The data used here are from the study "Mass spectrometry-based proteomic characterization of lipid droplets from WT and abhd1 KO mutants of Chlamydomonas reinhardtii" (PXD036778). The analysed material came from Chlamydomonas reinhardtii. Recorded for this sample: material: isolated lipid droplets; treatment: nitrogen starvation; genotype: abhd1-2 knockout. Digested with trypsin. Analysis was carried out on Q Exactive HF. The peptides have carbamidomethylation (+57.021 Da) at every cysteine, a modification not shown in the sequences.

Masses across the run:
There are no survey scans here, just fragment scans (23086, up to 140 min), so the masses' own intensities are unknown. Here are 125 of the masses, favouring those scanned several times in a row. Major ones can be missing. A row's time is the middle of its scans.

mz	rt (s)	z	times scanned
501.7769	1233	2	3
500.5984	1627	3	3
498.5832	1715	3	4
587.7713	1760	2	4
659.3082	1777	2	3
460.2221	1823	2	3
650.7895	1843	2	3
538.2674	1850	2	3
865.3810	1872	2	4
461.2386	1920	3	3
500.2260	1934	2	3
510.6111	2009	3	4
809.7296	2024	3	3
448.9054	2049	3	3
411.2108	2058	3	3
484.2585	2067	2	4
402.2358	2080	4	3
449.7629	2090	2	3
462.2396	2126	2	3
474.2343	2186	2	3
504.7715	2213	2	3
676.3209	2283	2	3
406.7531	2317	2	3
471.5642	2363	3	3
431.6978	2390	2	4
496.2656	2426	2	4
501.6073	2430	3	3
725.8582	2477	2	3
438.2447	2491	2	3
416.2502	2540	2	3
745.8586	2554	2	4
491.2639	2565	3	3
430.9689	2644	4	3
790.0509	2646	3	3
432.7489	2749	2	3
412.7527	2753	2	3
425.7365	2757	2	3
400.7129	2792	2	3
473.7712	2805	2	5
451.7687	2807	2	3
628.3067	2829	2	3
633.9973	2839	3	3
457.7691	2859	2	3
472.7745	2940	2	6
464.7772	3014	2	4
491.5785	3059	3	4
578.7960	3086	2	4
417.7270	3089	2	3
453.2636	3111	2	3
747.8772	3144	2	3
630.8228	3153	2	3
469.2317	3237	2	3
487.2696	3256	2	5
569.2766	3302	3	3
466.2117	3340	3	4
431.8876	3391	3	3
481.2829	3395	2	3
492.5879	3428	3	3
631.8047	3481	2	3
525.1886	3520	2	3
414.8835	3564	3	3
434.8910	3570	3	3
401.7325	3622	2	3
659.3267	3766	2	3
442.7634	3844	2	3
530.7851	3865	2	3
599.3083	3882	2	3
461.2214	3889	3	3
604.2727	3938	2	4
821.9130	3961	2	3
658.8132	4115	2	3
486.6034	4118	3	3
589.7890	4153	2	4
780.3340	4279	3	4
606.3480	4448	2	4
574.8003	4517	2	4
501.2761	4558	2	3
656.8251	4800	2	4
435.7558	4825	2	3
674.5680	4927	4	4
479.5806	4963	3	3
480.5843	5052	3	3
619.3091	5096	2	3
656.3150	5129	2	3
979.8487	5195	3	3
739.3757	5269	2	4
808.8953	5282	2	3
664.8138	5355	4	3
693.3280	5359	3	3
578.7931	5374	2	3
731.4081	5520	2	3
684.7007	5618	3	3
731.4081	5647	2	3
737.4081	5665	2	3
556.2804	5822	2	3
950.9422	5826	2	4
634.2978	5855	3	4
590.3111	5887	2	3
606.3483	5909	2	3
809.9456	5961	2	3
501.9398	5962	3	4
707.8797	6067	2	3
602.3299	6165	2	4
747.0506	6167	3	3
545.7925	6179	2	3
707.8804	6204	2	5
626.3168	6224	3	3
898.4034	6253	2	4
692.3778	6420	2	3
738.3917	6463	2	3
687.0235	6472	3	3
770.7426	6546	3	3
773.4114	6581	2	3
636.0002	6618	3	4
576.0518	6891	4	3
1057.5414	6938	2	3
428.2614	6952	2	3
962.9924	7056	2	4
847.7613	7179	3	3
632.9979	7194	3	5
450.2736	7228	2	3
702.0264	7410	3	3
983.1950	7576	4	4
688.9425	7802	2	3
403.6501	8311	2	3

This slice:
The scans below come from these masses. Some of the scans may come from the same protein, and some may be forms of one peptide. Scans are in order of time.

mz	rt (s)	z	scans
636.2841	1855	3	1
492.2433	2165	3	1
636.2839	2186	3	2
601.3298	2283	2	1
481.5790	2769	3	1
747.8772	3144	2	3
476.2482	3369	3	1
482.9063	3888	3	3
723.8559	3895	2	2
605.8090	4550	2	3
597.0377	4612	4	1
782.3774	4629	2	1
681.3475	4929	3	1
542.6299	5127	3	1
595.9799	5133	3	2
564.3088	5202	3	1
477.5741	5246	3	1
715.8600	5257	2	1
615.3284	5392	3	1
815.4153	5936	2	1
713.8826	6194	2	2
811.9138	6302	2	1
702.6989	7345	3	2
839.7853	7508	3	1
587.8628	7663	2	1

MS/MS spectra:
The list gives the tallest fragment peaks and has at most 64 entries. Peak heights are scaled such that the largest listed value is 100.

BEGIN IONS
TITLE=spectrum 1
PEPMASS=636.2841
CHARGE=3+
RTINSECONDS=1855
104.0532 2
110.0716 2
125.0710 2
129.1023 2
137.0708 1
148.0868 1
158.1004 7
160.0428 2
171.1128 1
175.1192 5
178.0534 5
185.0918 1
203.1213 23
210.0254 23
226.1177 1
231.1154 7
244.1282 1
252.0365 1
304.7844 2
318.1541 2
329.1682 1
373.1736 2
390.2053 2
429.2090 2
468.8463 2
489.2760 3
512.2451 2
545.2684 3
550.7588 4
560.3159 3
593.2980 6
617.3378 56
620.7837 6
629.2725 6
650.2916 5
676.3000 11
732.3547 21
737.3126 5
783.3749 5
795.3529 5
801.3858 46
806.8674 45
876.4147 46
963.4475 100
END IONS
Peak annotations: M immonium = 104.0532; H immonium = 110.0716; int. GL = 171.1128; y1 = 175.1192; a2 = 203.1213; int. VSG-H2O = 226.1177; b2 = 231.1154; int. VSG = 244.1282; b3 = 318.1541; int. SGVE = 373.1736; y3 = 390.2053; y11²⁺ = 550.7588; y5 = 560.3159; y6 = 617.3378; y7 = 732.3547; y16²⁺ = 795.3529; y8-H2O = 801.3858; y9 = 876.4147; y10 = 963.4475
Best hit: MVSGVEM[Oxidation]GHSGSN[Deamidated]GGLTNR
Conf.: 0.99
Protein: protein-S-isoprenylcysteine alpha-carbonyl methylesterase (CHLRE_02g119050v5, A0A2K3E3N0)

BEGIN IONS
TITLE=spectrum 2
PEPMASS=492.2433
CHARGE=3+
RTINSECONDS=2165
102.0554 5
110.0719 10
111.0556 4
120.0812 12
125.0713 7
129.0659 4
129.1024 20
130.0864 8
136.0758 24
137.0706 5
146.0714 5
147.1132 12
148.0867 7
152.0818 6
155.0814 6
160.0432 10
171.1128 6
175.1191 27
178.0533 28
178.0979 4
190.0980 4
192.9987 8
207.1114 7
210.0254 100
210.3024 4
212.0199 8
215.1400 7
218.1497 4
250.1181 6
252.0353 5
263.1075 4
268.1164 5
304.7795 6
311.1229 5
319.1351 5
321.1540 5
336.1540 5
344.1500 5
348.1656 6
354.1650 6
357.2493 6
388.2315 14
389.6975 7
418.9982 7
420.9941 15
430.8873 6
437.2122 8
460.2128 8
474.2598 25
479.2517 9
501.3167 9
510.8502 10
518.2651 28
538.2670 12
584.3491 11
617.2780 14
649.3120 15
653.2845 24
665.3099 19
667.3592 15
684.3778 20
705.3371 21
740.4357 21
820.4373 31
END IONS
Peak annotations: E immonium = 102.0554; H immonium = 110.0719; b2-H2O = 125.0713; y1 = 175.1191; y4 = 388.2315; y9²⁺ = 479.2517; y5 = 501.3167; y8 = 820.4373
Best hit: AAVM[Oxidation]EHGVM[Dioxidation]LAAAR
Conf.: 0.40
Protein: UBX domain-containing protein (CHLRE_03g200100v5, A0A2K3DZI1), if the peptide is right

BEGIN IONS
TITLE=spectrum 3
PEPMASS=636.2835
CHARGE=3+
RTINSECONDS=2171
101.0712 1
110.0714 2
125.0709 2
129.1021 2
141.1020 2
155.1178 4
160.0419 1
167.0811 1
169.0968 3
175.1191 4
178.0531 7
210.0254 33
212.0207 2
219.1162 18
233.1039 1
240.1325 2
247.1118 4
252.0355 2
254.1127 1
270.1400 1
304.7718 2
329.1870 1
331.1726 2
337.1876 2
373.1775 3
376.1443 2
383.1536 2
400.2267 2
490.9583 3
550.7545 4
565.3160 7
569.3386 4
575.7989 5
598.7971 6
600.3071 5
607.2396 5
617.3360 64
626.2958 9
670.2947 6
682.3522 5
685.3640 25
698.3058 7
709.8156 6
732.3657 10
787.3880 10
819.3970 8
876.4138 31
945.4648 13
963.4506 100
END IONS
The same precursor as scan 1, but 5 min later. A modification may sit on another residue here, which would move the fragments between the two sites. Shared peaks include scan 1's y1, y6, y7, y9, y10 and y11²⁺.
Peak annotations: H immonium = 110.0714; y1 = 175.1191; a2 = 219.1162; b2 = 247.1118; y11²⁺ = 550.7545; y6-NH3 = 600.3071; y6 = 617.3360; y7 = 732.3657; y8 = 819.3970; y9 = 876.4138; y10 = 963.4506
Best hit: M[Oxidation]VSGVEMGHSGSN[Deamidated]GGLTNR
Conf.: 0.80
Also possible: MVSGVEM[Oxidation]GHSGSN[Deamidated]GGLTNR, 0.05
Protein: protein-S-isoprenylcysteine alpha-carbonyl methylesterase (CHLRE_02g119050v5, A0A2K3E3N0)

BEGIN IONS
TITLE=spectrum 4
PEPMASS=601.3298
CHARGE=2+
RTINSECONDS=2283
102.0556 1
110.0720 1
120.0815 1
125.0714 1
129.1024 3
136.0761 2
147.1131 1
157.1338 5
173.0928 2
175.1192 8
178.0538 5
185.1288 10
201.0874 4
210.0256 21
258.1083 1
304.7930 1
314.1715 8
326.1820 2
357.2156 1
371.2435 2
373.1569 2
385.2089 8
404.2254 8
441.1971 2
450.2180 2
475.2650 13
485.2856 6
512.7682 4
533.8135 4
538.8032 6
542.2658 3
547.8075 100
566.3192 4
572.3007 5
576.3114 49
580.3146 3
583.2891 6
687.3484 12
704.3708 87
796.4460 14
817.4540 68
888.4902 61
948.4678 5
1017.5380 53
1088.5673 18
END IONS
Peak annotations: E immonium = 102.0556; a2 = 157.1338; int. TA = 173.0928; y1 = 175.1192; b2 = 185.1288; int. AE = 201.0874; b3 = 314.1715; a4 = 357.2156; b4 = 385.2089; y4 = 404.2254; y5 = 475.2650; y6 = 576.3114; y7-NH3 = 687.3484; y7 = 704.3708; y8 = 817.4540; y9 = 888.4902; y10 = 1017.5380; y11 = 1088.5673
Best hit: LAEALQTAGATR
Conf.: 0.99
Protein: protein-S-isoprenylcysteine alpha-carbonyl methylesterase (CHLRE_02g119050v5, A0A2K3E3N0)

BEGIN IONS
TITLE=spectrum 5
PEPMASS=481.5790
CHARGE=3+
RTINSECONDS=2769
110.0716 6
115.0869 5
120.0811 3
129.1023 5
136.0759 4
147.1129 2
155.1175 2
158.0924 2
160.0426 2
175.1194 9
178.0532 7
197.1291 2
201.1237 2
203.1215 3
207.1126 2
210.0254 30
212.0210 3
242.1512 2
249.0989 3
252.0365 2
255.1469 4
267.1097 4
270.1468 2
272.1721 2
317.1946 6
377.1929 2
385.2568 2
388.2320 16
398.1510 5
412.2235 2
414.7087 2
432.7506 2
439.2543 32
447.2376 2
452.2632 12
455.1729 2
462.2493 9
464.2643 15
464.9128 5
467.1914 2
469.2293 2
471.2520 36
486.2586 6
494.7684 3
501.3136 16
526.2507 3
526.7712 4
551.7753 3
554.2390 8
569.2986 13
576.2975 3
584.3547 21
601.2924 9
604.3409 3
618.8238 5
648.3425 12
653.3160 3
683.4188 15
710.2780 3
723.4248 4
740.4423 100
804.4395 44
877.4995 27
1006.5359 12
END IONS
Peak annotations: H immonium = 110.0716; a2 = 115.0869; y1-NH3 = 158.0924; y1 = 175.1194; b3 = 242.1512; y3 = 317.1946; y4 = 388.2320; int. MEH = 398.1510; y9-CH4SO²⁺ = 439.2543; int. MEHG = 455.1729; y9²⁺ = 471.2520; y5 = 501.3136; y10-H2O²⁺ = 526.7712; y11-CH4SO²⁺ = 569.2986; y6-CH4SO = 584.3547; y11²⁺ = 601.2924; y6 = 648.3425; y7-CH4SO = 683.4188; y8-CH4SO = 740.4423; y8 = 804.4395; y9-CH4SO = 877.4995; y10-CH4SO = 1006.5359
Best hit: AAVMEHGVM[Oxidation]LAAAR
Conf.: 0.99
Protein: UBX domain-containing protein (CHLRE_03g200100v5, A0A2K3DZI1)

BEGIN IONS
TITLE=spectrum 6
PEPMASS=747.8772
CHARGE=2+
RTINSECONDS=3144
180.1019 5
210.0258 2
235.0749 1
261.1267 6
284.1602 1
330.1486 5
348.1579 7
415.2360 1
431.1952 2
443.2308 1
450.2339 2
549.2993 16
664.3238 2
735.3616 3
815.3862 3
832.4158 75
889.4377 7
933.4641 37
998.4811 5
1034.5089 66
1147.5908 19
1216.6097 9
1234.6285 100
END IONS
Peak annotations: int. M[Oxidation]S = 235.0749; b2 = 261.1267; b3-CH4SO = 284.1602; b3-H2O = 330.1486; b3 = 348.1579; b4-H2O = 443.2308; y4 = 450.2339; y5 = 549.2993; y6 = 664.3238; y7 = 735.3616; y8-NH3 = 815.3862; y8 = 832.4158; y9 = 933.4641; y10 = 1034.5089; y11 = 1147.5908; y12-H2O = 1216.6097; y12 = 1234.6285
Best hit: IM[Oxidation]SLTTPADVSSTR
Conf.: 0.99
Protein: protein-S-isoprenylcysteine alpha-carbonyl methylesterase (CHLRE_02g119050v5, A0A2K3E3N0)

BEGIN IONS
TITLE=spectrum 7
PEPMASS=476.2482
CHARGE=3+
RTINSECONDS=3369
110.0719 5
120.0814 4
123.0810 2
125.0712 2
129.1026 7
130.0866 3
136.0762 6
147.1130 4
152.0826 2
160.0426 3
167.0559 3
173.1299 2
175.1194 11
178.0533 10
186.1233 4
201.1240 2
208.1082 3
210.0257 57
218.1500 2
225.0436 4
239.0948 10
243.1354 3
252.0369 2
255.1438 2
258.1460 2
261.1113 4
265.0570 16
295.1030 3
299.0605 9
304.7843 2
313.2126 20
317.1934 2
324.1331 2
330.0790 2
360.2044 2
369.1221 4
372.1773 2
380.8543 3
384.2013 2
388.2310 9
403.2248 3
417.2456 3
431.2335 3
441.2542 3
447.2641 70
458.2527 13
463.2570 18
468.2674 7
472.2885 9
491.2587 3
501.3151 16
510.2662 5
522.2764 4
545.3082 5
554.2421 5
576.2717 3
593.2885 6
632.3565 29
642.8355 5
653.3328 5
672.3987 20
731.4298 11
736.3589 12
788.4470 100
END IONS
Relative to scan 5, the neutral mass is about 15.99 Da lighter. The peaks in common include scan 5's y1, y3, y4 and y5. Moved by the same mass, divided by the ion's charge: scan 5's y6 to 632.3565, y8 to 788.4470, y9²⁺ to 463.2570.
Peak annotations: H immonium = 110.0719; b2-H2O = 125.0712; y1 = 175.1194; y3 = 317.1934; int. EHG = 324.1331; y4 = 388.2310; y9²⁺ = 463.2570; y5 = 501.3151; y6 = 632.3565; y12²⁺ = 642.8355; y7 = 731.4298; y8 = 788.4470
Best hit: AAVMEHGVMLAAAR
Conf.: 0.99
Protein: UBX domain-containing protein (CHLRE_03g200100v5, A0A2K3DZI1)

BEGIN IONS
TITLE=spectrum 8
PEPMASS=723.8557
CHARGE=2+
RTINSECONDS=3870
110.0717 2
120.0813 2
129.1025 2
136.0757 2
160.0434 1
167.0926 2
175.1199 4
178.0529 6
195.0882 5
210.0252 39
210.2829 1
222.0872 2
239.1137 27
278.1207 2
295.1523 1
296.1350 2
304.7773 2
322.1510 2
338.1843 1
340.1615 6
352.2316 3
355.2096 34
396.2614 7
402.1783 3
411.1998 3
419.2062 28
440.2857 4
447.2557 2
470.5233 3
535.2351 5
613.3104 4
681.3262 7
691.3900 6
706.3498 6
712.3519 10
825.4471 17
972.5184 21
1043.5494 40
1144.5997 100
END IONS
Peak annotations: H immonium = 110.0717; F immonium = 120.0813; y1 = 175.1199; b2 = 239.1137; y2 = 322.1510; b3 = 340.1615; y3-CH4SO = 355.2096; y3-NH3 = 402.1783; b4 = 411.1998; y3 = 419.2062; y7-CH4SO = 825.4471; y8-CH4SO = 972.5184; y9-CH4SO = 1043.5494; y10-CH4SO = 1144.5997
Best hit: THTAFLLEDPM[Oxidation]R
Conf.: 0.99
Protein: protein-S-isoprenylcysteine alpha-carbonyl methylesterase (CHLRE_02g119050v5, A0A2K3E3N0)

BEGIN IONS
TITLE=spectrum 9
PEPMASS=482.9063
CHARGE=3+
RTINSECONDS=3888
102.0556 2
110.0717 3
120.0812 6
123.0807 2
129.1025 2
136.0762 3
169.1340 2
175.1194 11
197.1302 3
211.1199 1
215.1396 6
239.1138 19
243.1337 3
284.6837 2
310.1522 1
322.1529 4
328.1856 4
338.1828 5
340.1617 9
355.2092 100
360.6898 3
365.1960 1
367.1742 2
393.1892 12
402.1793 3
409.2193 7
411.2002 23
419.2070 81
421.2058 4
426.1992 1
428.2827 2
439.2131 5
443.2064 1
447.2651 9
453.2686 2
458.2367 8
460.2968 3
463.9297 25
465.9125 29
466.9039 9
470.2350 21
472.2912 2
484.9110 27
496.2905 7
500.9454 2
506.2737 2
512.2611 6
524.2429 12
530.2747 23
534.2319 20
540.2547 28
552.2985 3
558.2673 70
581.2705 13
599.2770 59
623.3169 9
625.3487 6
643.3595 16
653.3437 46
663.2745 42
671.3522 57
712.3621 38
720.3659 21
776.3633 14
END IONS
The same neutral mass as scan 8, at another charge and at about the same time. The peaks in common include scan 8's b2, b3, b4, y1, y2 and y3.
Peak annotations: E immonium = 102.0556; H immonium = 110.0717; F immonium = 120.0812; y1 = 175.1194; a2 = 211.1199; int. LE-CO = 215.1396; b2 = 239.1138; int. LE = 243.1337; int. HTA = 310.1522; y2 = 322.1529; b3 = 340.1617; y3-CH4SO = 355.2092; b4-H2O = 393.1892; y3-NH3 = 402.1793; b4 = 411.2002; y3 = 419.2070; y4-CH4SO = 470.2350; a5 = 530.2747; y4 = 534.2319; b5-H2O = 540.2547; b5 = 558.2673; y5-CH4SO = 599.2770; a6 = 643.3595; b6-H2O = 653.3437; y5 = 663.2745; b6 = 671.3522; y6-CH4SO = 712.3621; y6 = 776.3633
Best hit: THTAFLLEDPM[Oxidation]R
Conf.: 0.99
Protein: protein-S-isoprenylcysteine alpha-carbonyl methylesterase (CHLRE_02g119050v5, A0A2K3E3N0)

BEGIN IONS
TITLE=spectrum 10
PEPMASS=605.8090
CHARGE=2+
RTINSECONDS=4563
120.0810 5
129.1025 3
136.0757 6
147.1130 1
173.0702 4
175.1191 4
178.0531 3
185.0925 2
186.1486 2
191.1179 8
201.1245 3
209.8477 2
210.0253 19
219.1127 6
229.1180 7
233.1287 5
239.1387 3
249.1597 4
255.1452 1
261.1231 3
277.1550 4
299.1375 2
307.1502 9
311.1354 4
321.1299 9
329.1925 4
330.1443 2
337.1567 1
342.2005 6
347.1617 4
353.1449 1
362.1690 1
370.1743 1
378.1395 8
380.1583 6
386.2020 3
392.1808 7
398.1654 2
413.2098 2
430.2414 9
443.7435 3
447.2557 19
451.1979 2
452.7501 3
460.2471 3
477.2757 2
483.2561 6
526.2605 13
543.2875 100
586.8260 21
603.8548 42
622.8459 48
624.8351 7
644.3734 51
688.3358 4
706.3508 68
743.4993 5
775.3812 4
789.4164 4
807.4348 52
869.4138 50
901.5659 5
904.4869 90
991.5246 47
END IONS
Peak annotations: Y immonium = 136.0757; y1 = 175.1191; a2 = 201.1245; b2 = 229.1180; b3 = 342.2005; int. DLY = 392.1808; y5-NH3 = 526.2605; y5 = 543.2875; y6-H2O = 688.3358; y6 = 706.3508; y7 = 869.4138
Best hit: LDLYYPPSSR
Conf.: 0.99
Protein: protein-S-isoprenylcysteine alpha-carbonyl methylesterase (CHLRE_02g119050v5, A0A2K3E3N0)
Likely co-fragmented peptide: AFSPYTITGPR, charge 2, m/z 605.32; its peaks: b2 = 219.1127; y3 = 329.1925; y4 = 430.2414; y6 = 644.3734; y7 = 807.4348; y8 = 904.4869; y9 = 991.5246

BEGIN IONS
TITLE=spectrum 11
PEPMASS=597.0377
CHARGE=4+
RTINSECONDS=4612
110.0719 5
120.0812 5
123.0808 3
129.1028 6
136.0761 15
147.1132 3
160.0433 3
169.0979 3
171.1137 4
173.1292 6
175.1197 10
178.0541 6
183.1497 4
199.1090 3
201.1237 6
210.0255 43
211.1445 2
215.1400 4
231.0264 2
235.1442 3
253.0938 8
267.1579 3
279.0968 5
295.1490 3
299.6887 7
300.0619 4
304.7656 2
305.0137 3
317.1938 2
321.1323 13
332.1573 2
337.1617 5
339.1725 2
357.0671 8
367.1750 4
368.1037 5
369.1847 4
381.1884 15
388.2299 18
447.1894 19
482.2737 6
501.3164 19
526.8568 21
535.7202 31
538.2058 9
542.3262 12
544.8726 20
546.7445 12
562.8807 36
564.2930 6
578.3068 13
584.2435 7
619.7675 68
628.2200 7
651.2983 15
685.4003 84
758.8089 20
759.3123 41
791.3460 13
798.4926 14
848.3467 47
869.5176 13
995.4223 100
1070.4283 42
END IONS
Peak annotations: H immonium = 110.0719; Y immonium = 136.0761; int. PA = 169.0979; int. LS-CO = 173.1292; y1 = 175.1197; int. PL-CO = 183.1497; int. LS = 201.1237; int. PL = 211.1445; b2 = 253.0938; int. YD = 279.0968; y6²⁺ = 299.6887; y3 = 317.1938; y4 = 388.2299; int. PAYD = 447.1894; y5 = 501.3164; b11²⁺ = 535.7202; b12²⁺ = 584.2435; b13²⁺ = 619.7675; b6 = 628.2200; y7 = 685.4003; b15²⁺ = 758.8089; y8 = 798.4926; y9 = 869.5176; b11 = 1070.4283
Best hit: HDASGCKGGAEPAYDALSPLAAAR
Conf.: 0.99
Protein: protein-S-isoprenylcysteine alpha-carbonyl methylesterase (CHLRE_02g119050v5, A0A2K3E3N0)

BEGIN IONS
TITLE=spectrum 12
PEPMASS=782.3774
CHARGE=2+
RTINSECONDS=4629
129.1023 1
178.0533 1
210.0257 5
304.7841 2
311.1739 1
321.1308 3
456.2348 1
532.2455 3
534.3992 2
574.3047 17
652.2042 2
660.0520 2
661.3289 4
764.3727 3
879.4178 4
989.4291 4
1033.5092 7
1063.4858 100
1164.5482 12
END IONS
Peak annotations: y1-H2O = 129.1023; b4-H2O = 311.1739; y9²⁺ = 532.2455; y5 = 574.3047; y6 = 661.3289; y7 = 879.4178; y9 = 1063.4858; y10 = 1164.5482
Best hit: SALGATPSW[Dioxidation]SPGCIK
Conf.: 0.40
Protein: protein-S-isoprenylcysteine alpha-carbonyl methylesterase (CHLRE_02g119050v5, A0A2K3E3N0), if the peptide is right

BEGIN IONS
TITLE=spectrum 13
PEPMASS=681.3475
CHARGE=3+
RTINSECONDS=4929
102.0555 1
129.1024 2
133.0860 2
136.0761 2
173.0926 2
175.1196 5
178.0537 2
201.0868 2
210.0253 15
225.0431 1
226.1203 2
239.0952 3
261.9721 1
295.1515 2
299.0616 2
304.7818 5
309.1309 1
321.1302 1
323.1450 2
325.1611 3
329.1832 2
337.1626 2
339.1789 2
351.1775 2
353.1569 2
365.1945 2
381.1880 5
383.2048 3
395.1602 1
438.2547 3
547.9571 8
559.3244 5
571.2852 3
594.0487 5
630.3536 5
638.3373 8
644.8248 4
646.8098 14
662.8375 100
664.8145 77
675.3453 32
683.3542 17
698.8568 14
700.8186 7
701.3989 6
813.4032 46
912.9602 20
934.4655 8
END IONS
Peak annotations: a1 = 102.0555; a2 = 173.0926; y1 = 175.1196; b2 = 201.0868; y5 = 559.3244; b10²⁺ = 571.2852; y6 = 630.3536; y18³⁺ = 638.3373; p-H2O³⁺ = 675.3453; y7 = 701.3989; b16²⁺ = 813.4032; y17-NH3²⁺ = 912.9602; b18²⁺ = 934.4655
Best hit: EAAEAEERRVAEAAAAIER
Conf.: 0.90
Protein: UBX domain-containing protein (CHLRE_03g200100v5, A0A2K3DZI1)

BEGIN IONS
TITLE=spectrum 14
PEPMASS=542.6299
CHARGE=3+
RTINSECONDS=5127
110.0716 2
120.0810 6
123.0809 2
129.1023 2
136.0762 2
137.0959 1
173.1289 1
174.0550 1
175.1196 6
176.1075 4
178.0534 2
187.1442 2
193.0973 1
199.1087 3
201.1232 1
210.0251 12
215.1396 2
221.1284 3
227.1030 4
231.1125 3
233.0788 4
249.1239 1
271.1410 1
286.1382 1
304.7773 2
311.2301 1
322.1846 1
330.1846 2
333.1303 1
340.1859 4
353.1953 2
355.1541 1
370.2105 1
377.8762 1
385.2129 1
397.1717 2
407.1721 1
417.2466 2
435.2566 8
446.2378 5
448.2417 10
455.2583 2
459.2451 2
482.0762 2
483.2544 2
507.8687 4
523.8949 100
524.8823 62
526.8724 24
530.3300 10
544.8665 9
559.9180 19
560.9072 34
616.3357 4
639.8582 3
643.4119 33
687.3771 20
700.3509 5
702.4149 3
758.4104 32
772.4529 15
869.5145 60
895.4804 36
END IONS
Peak annotations: H immonium = 110.0716; F immonium = 120.0810; y1 = 175.1196; a2 = 221.1284; b2-H2O = 231.1125; b2 = 249.1239; int. VNG = 271.1410; b3-H2O = 330.1846; int. VVNG = 370.2105; y4 = 446.2378; y9²⁺ = 448.2417; y6 = 616.3357; y13²⁺ = 639.8582; y7 = 687.3771; y8 = 758.4104; y9 = 895.4804
Best hit: FTVVNGLHAAAVVGDR
Conf.: 0.99
Protein: UBX domain-containing protein (CHLRE_03g200100v5, A0A2K3DZI1)

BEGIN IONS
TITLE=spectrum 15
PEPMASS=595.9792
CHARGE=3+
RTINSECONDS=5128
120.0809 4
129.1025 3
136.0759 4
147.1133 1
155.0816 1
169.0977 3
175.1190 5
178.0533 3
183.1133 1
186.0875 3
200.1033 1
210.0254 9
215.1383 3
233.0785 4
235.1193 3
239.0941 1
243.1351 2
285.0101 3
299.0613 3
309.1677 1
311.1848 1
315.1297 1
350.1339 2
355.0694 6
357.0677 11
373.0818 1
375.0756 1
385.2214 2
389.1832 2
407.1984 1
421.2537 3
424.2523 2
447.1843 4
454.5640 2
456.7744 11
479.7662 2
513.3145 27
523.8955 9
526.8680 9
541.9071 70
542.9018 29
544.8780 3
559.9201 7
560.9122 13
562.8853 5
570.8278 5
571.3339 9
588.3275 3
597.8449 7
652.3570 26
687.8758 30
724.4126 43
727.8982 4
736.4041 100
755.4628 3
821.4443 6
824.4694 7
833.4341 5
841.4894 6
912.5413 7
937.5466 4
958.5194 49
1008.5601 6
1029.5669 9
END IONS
Peak annotations: Y immonium = 136.0759; y1 = 175.1190; b3 = 186.0875; b4 = 315.1297; int. AYD = 350.1339; y8²⁺ = 421.2537; int. PLAAA = 424.2523; int. PAYD = 447.1843; y10²⁺ = 513.3145; y11²⁺ = 570.8278; y12²⁺ = 652.3570; y13²⁺ = 687.8758; y14-NH3²⁺ = 727.8982; y14²⁺ = 736.4041; y8-NH3 = 824.4694
Best hit: GGAEPAYDALSPLAAARR
Conf.: 0.90
Protein: protein-S-isoprenylcysteine alpha-carbonyl methylesterase (CHLRE_02g119050v5, A0A2K3E3N0)

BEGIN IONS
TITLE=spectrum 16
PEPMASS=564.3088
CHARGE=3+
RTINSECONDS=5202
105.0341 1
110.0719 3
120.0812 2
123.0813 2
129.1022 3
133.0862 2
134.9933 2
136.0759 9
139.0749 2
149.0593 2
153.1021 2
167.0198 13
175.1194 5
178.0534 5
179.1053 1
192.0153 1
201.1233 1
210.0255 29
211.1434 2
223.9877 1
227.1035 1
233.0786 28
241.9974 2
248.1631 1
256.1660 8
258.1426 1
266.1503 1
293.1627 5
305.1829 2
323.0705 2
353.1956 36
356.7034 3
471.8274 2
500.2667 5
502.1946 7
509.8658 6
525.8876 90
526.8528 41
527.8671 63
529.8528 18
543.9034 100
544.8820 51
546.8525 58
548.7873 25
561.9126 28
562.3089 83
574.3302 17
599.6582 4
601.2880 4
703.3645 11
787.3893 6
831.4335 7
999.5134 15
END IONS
Peak annotations: y1 = 175.1194; b3 = 256.1660; y11²⁺ = 500.2667; y12²⁺ = 548.7873; y6 = 574.3302; y7 = 703.3645; y9 = 831.4335; y11 = 999.5134
Best hit: AALLPEPPAGAEGSAAIR
Conf.: 0.90
Protein: UBX domain-containing protein (CHLRE_03g200100v5, A0A2K3DZI1)

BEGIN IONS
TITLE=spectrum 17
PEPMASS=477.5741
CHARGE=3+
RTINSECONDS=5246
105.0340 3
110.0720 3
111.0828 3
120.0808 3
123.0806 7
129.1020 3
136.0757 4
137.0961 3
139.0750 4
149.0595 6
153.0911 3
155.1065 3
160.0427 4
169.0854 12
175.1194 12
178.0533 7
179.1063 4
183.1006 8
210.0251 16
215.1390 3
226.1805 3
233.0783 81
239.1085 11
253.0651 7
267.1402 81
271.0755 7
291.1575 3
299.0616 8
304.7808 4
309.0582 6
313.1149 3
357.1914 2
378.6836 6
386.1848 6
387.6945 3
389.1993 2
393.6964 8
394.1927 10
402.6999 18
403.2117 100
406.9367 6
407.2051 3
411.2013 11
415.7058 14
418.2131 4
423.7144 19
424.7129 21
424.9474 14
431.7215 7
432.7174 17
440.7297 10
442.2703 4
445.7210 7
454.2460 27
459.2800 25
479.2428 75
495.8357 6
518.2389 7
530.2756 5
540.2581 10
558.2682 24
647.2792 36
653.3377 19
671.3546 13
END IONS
Compared with scan 8, the neutral mass is about 16.00 Da lighter. Recurring here: scan 8's b4 and y1. Moved by the same mass: scan 8's y3 to 403.2117.
Peak annotations: H immonium = 110.0720; F immonium = 120.0808; y1 = 175.1194; y3-NH3 = 386.1848; y3 = 403.2117; b4 = 411.2013; y4 = 518.2389; a5 = 530.2756; b5-H2O = 540.2581; b5 = 558.2682; y5 = 647.2792; b6-H2O = 653.3377; b6 = 671.3546
Best hit: THTAFLLEDPMR
Conf.: 0.99
Protein: protein-S-isoprenylcysteine alpha-carbonyl methylesterase (CHLRE_02g119050v5, A0A2K3E3N0)

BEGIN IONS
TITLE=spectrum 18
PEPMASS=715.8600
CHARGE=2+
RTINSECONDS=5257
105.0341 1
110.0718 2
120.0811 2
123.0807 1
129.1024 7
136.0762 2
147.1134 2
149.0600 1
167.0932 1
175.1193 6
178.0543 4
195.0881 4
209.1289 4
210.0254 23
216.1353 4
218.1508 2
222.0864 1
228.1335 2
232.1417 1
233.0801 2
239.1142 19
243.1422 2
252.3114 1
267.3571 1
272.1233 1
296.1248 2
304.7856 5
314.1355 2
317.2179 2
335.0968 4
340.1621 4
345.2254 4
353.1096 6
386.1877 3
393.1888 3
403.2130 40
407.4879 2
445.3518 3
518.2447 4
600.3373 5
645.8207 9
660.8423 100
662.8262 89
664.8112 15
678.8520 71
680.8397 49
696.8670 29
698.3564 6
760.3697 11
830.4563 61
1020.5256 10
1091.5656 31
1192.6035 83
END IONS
Same neutral mass as scan 17, in a different charge state and at about the same time. Shared peaks include that scan's y1, y3 and y4.
Peak annotations: H immonium = 110.0718; F immonium = 120.0811; y1 = 175.1193; b2 = 239.1142; b3 = 340.1621; y3-NH3 = 386.1877; b4-H2O = 393.1888; y3 = 403.2130; y4 = 518.2447; y6 = 760.3697; y8 = 1020.5256; y9 = 1091.5656; y10 = 1192.6035
Best hit: THTAFLLEDPMR
Conf.: 0.99
Protein: protein-S-isoprenylcysteine alpha-carbonyl methylesterase (CHLRE_02g119050v5, A0A2K3E3N0)

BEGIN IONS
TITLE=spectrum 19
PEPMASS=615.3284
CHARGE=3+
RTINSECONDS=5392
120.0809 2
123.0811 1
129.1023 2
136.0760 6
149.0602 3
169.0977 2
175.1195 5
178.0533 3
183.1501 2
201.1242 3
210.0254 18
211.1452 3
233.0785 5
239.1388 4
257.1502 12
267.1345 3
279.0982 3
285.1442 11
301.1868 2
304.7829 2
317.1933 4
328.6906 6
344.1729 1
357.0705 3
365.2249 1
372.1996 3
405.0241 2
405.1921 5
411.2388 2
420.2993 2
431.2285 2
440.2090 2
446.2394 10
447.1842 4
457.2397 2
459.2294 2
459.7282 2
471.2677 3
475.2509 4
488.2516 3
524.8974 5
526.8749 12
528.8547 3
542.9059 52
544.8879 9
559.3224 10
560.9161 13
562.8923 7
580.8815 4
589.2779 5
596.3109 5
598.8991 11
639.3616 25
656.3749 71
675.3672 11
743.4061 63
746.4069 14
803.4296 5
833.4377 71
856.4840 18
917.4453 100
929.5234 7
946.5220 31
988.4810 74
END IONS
Peak annotations: Y immonium = 136.0760; int. PA = 169.0977; y1 = 175.1195; int. PL-CO = 183.1501; int. LS = 201.1242; int. PL = 211.1452; int. YD = 279.0982; y3 = 317.1933; y6²⁺ = 328.6906; b4 = 372.1996; int. VPAY = 431.2285; y4 = 446.2394; b9²⁺ = 459.2294; b9²⁺+i = 459.7282; b5 = 471.2677; y5 = 559.3224; b7 = 639.3616; y6 = 656.3749; y7 = 743.4061; y8 = 856.4840; b9 = 917.4453; b10 = 988.4810
Best hit: GGTRVPAYDALSPLEAAR
Conf.: 0.99
Protein: a variant or close relative of protein-S-isoprenylcysteine alpha-carbonyl methylesterase (CHLRE_02g119050v5, A0A2K3E3N0)

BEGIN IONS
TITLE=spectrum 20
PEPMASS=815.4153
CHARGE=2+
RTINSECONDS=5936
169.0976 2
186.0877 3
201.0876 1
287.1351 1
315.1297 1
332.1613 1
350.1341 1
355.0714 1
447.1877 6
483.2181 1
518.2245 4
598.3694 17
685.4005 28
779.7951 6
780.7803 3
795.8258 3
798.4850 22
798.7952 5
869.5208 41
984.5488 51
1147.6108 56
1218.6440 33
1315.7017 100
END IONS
Compared with scan 11, this peptide measures about 755.31 Da lighter. The peaks in common include that scan's y7, y8 and y9. Shifted by that mass: that scan's b11 to 315.1297 (b4 here).
Peak annotations: int. PA = 169.0976; b3 = 186.0877; int. AE = 201.0876; a4 = 287.1351; b4 = 315.1297; int. PAY = 332.1613; int. AYD = 350.1341; int. PAYD = 447.1877; b6 = 483.2181; int. PAYDA = 518.2245; y6 = 598.3694; y7 = 685.4005; y8 = 798.4850; y9 = 869.5208; y10 = 984.5488; y11 = 1147.6108; y12 = 1218.6440; y13 = 1315.7017
Best hit: GGAEPAYDALSPLAAAR
Conf.: 0.99
Protein: protein-S-isoprenylcysteine alpha-carbonyl methylesterase (CHLRE_02g119050v5, A0A2K3E3N0)

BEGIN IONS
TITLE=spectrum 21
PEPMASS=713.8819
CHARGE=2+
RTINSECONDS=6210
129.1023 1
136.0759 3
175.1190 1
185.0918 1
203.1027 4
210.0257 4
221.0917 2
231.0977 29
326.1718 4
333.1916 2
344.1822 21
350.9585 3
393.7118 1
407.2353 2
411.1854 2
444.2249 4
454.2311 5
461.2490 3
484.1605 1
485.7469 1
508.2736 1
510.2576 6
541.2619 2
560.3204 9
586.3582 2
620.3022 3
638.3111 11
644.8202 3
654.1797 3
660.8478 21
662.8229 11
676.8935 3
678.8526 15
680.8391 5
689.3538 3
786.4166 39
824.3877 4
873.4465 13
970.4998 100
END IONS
Peak annotations: y1-H2O = 129.1023; int. PS = 185.0918; a2 = 203.1027; b2 = 231.0977; b3-H2O = 326.1718; y2 = 333.1916; b3 = 344.1822; y6²⁺ = 393.7118; int. PSPE = 411.1854; y3-NH3 = 444.2249; int. PEVQ = 454.2311; y3 = 461.2490; y8²⁺ = 485.7469; int. PSPEV = 510.2576; y4 = 560.3204; int. PSPEVQ = 638.3111; y5 = 689.3538; y6 = 786.4166; y7 = 873.4465; y8 = 970.4998
Best hit: TELLPSPEVQWK
Conf.: 0.99
Protein: Uncharacterized protein (CHLRE_01g002500v5, A0A2K3E4T1)

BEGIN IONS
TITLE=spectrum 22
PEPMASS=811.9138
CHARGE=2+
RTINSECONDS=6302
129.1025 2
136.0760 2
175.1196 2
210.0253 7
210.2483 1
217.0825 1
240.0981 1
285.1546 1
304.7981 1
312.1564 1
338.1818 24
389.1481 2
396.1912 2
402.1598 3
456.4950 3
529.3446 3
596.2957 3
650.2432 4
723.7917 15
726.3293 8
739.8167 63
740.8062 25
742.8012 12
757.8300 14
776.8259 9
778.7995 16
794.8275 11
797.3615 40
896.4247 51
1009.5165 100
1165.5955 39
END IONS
Peak annotations: Y immonium = 136.0760; y1 = 175.1196; int. SE = 217.0825; int. QGV = 285.1546; b3-H2O = 312.1564; y2 = 338.1818; int. CLD = 389.1481; int. SEQG = 402.1598; b6-H2O = 596.2957; y5 = 726.3293; y6 = 797.3615; y7 = 896.4247; y8 = 1009.5165; y10 = 1165.5955
Best hit: LSEQGVLVACLDYR
Conf.: 0.99
Protein: protein-S-isoprenylcysteine alpha-carbonyl methylesterase (CHLRE_02g119050v5, A0A2K3E3N0)

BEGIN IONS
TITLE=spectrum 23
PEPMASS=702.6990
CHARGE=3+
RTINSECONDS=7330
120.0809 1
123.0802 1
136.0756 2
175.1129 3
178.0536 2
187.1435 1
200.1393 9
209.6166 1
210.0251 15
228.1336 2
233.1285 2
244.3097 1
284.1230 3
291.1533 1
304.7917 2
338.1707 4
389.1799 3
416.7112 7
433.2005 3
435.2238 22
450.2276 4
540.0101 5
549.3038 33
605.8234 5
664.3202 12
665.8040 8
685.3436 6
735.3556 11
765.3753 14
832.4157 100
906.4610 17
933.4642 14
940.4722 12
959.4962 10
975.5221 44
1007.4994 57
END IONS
Against scan 6, the neutral mass is about 611.34 Da heavier. Recurring here: scan 6's y4, y5, y6, y7, y8 and y9. Moved by the same mass: that scan's b3 to 959.4962 (b8 here).
Peak annotations: a2 = 200.1393; b2 = 228.1336; int. PAD = 284.1230; y8²⁺ = 416.7112; y4-NH3 = 433.2005; y4 = 450.2276; y5 = 549.3038; y6 = 664.3202; y7 = 735.3556; y8 = 832.4157; y9 = 933.4642; b8 = 959.4962
Best hit: NLLDRIM[Oxidation]SLTTPADVSSTR
Conf.: 0.90
Protein: protein-S-isoprenylcysteine alpha-carbonyl methylesterase (CHLRE_02g119050v5, A0A2K3E3N0)

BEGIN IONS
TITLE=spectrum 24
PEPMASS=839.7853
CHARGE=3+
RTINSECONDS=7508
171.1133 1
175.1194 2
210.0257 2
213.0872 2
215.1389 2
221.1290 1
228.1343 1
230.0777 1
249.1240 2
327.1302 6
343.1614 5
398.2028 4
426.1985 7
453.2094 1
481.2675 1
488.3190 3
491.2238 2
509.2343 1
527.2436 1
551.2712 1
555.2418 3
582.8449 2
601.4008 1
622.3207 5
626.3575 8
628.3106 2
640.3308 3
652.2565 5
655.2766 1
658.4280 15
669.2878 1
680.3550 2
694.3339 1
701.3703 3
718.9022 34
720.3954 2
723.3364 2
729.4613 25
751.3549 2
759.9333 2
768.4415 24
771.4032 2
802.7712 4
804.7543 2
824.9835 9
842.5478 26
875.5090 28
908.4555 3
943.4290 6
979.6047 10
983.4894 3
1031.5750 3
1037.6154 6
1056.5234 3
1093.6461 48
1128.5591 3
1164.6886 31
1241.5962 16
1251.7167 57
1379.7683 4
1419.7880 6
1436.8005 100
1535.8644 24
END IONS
Peak annotations: b2 = 171.1133; y1 = 175.1194; int. DP = 213.0872; int. TL = 215.1389; b3 = 228.1343; int. DN = 230.0777; int. PDN = 327.1302; b4 = 343.1614; int. PDNV = 426.1985; y4 = 488.3190; a6 = 527.2436; b6 = 555.2418; y12²⁺ = 582.8449; y5 = 601.4008; y13²⁺ = 626.3575; int. PDNVTL = 640.3308; b7-NH3 = 652.2565; y6 = 658.4280; b7 = 669.2878; y15²⁺ = 718.9022; y7 = 729.4613; y16-NH3²⁺ = 759.9333; y16²⁺ = 768.4415; y17²⁺ = 824.9835; y8 = 842.5478; y18²⁺ = 875.5090; y9 = 979.6047; y11 = 1093.6461; y12 = 1164.6886; y13 = 1251.7167; y14 = 1379.7683; y15-NH3 = 1419.7880; y15 = 1436.8005; y16 = 1535.8644
Best hit: LGGDPDNVTLVGQSAGGHLAGLSLLR
Conf.: 0.99
Protein: protein-S-isoprenylcysteine alpha-carbonyl methylesterase (CHLRE_02g119050v5, A0A2K3E3N0)

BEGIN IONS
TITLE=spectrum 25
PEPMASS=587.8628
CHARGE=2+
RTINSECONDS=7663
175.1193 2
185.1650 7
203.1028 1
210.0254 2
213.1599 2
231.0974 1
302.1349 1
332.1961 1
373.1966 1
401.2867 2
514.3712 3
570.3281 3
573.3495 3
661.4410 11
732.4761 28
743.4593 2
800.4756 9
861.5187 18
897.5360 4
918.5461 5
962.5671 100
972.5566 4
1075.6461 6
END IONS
Peak annotations: y1 = 175.1193; a2 = 185.1650; int. TE-CO = 203.1028; b2 = 213.1599; int. TE = 231.0974; int. TEA = 302.1349; int. AFL = 332.1961; y3 = 401.2867; y4 = 514.3712; y5 = 661.4410; y6 = 732.4761; y7 = 861.5187; y8 = 962.5671; y9 = 1075.6461
Best hit: VITEAFLLLR
Conf.: 0.99
Protein: protein-S-isoprenylcysteine alpha-carbonyl methylesterase (CHLRE_02g119050v5, A0A2K3E3N0)

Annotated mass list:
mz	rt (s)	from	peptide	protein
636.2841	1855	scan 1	MVSGVEM[Oxidation]GHSGSN[Deamidated]GGLTNR	protein-S-isoprenylcysteine alpha-carbonyl methylesterase (A0A2K3E3N0)
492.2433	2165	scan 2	AAVM[Oxidation]EHGVM[Dioxidation]LAAAR (only a guess)	UBX domain-containing protein (A0A2K3DZI1), if the peptide is right
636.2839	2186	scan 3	M[Oxidation]VSGVEMGHSGSN[Deamidated]GGLTNR (site uncertain)	protein-S-isoprenylcysteine alpha-carbonyl methylesterase (A0A2K3E3N0)
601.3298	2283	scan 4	LAEALQTAGATR	protein-S-isoprenylcysteine alpha-carbonyl methylesterase (A0A2K3E3N0)
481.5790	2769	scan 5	AAVMEHGVM[Oxidation]LAAAR	UBX domain-containing protein (A0A2K3DZI1)
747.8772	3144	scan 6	IM[Oxidation]SLTTPADVSSTR	protein-S-isoprenylcysteine alpha-carbonyl methylesterase (A0A2K3E3N0)
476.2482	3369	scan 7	AAVMEHGVMLAAAR	UBX domain-containing protein (A0A2K3DZI1)
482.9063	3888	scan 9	THTAFLLEDPM[Oxidation]R	protein-S-isoprenylcysteine alpha-carbonyl methylesterase (A0A2K3E3N0)
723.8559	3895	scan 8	THTAFLLEDPM[Oxidation]R	protein-S-isoprenylcysteine alpha-carbonyl methylesterase (A0A2K3E3N0)
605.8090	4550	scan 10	LDLYYPPSSR	protein-S-isoprenylcysteine alpha-carbonyl methylesterase (A0A2K3E3N0)
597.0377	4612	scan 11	HDASGCKGGAEPAYDALSPLAAAR	protein-S-isoprenylcysteine alpha-carbonyl methylesterase (A0A2K3E3N0)
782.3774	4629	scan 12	SALGATPSW[Dioxidation]SPGCIK (only a guess)	protein-S-isoprenylcysteine alpha-carbonyl methylesterase (A0A2K3E3N0), if the peptide is right
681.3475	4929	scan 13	EAAEAEERRVAEAAAAIER	UBX domain-containing protein (A0A2K3DZI1)
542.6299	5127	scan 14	FTVVNGLHAAAVVGDR	UBX domain-containing protein (A0A2K3DZI1)
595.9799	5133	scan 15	GGAEPAYDALSPLAAARR	protein-S-isoprenylcysteine alpha-carbonyl methylesterase (A0A2K3E3N0)
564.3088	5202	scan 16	AALLPEPPAGAEGSAAIR	UBX domain-containing protein (A0A2K3DZI1)
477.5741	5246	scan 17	THTAFLLEDPMR	protein-S-isoprenylcysteine alpha-carbonyl methylesterase (A0A2K3E3N0)
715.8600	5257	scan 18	THTAFLLEDPMR	protein-S-isoprenylcysteine alpha-carbonyl methylesterase (A0A2K3E3N0)
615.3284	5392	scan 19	GGTRVPAYDALSPLEAAR	a variant or close relative of protein-S-isoprenylcysteine alpha-carbonyl methylesterase (A0A2K3E3N0)
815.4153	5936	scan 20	GGAEPAYDALSPLAAAR	protein-S-isoprenylcysteine alpha-carbonyl methylesterase (A0A2K3E3N0)
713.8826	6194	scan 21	TELLPSPEVQWK	Uncharacterized protein (A0A2K3E4T1)
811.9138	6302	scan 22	LSEQGVLVACLDYR	protein-S-isoprenylcysteine alpha-carbonyl methylesterase (A0A2K3E3N0)
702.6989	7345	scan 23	NLLDRIM[Oxidation]SLTTPADVSSTR	protein-S-isoprenylcysteine alpha-carbonyl methylesterase (A0A2K3E3N0)
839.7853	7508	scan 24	LGGDPDNVTLVGQSAGGHLAGLSLLR	protein-S-isoprenylcysteine alpha-carbonyl methylesterase (A0A2K3E3N0)
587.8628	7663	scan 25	VITEAFLLLR	protein-S-isoprenylcysteine alpha-carbonyl methylesterase (A0A2K3E3N0)

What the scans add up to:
- Scans 1, 3, 4, 6, 8, 9, 10, 11, 15, 17, 18, 19, 20, 22, 23, 24 and 25: 13 peptides of protein-S-isoprenylcysteine alpha-carbonyl methylesterase (CHLRE_02g119050v5, A0A2K3E3N0) or of its close relatives. Scan 12 may belong here too.
- Scans 5, 7, 13, 14 and 16: 4 peptides of UBX domain-containing protein (CHLRE_03g200100v5, A0A2K3DZI1). These scans cover residues 147-162, 330-343, 400-418 and 425-442 of its 517 residues. Scan 2 may belong here too.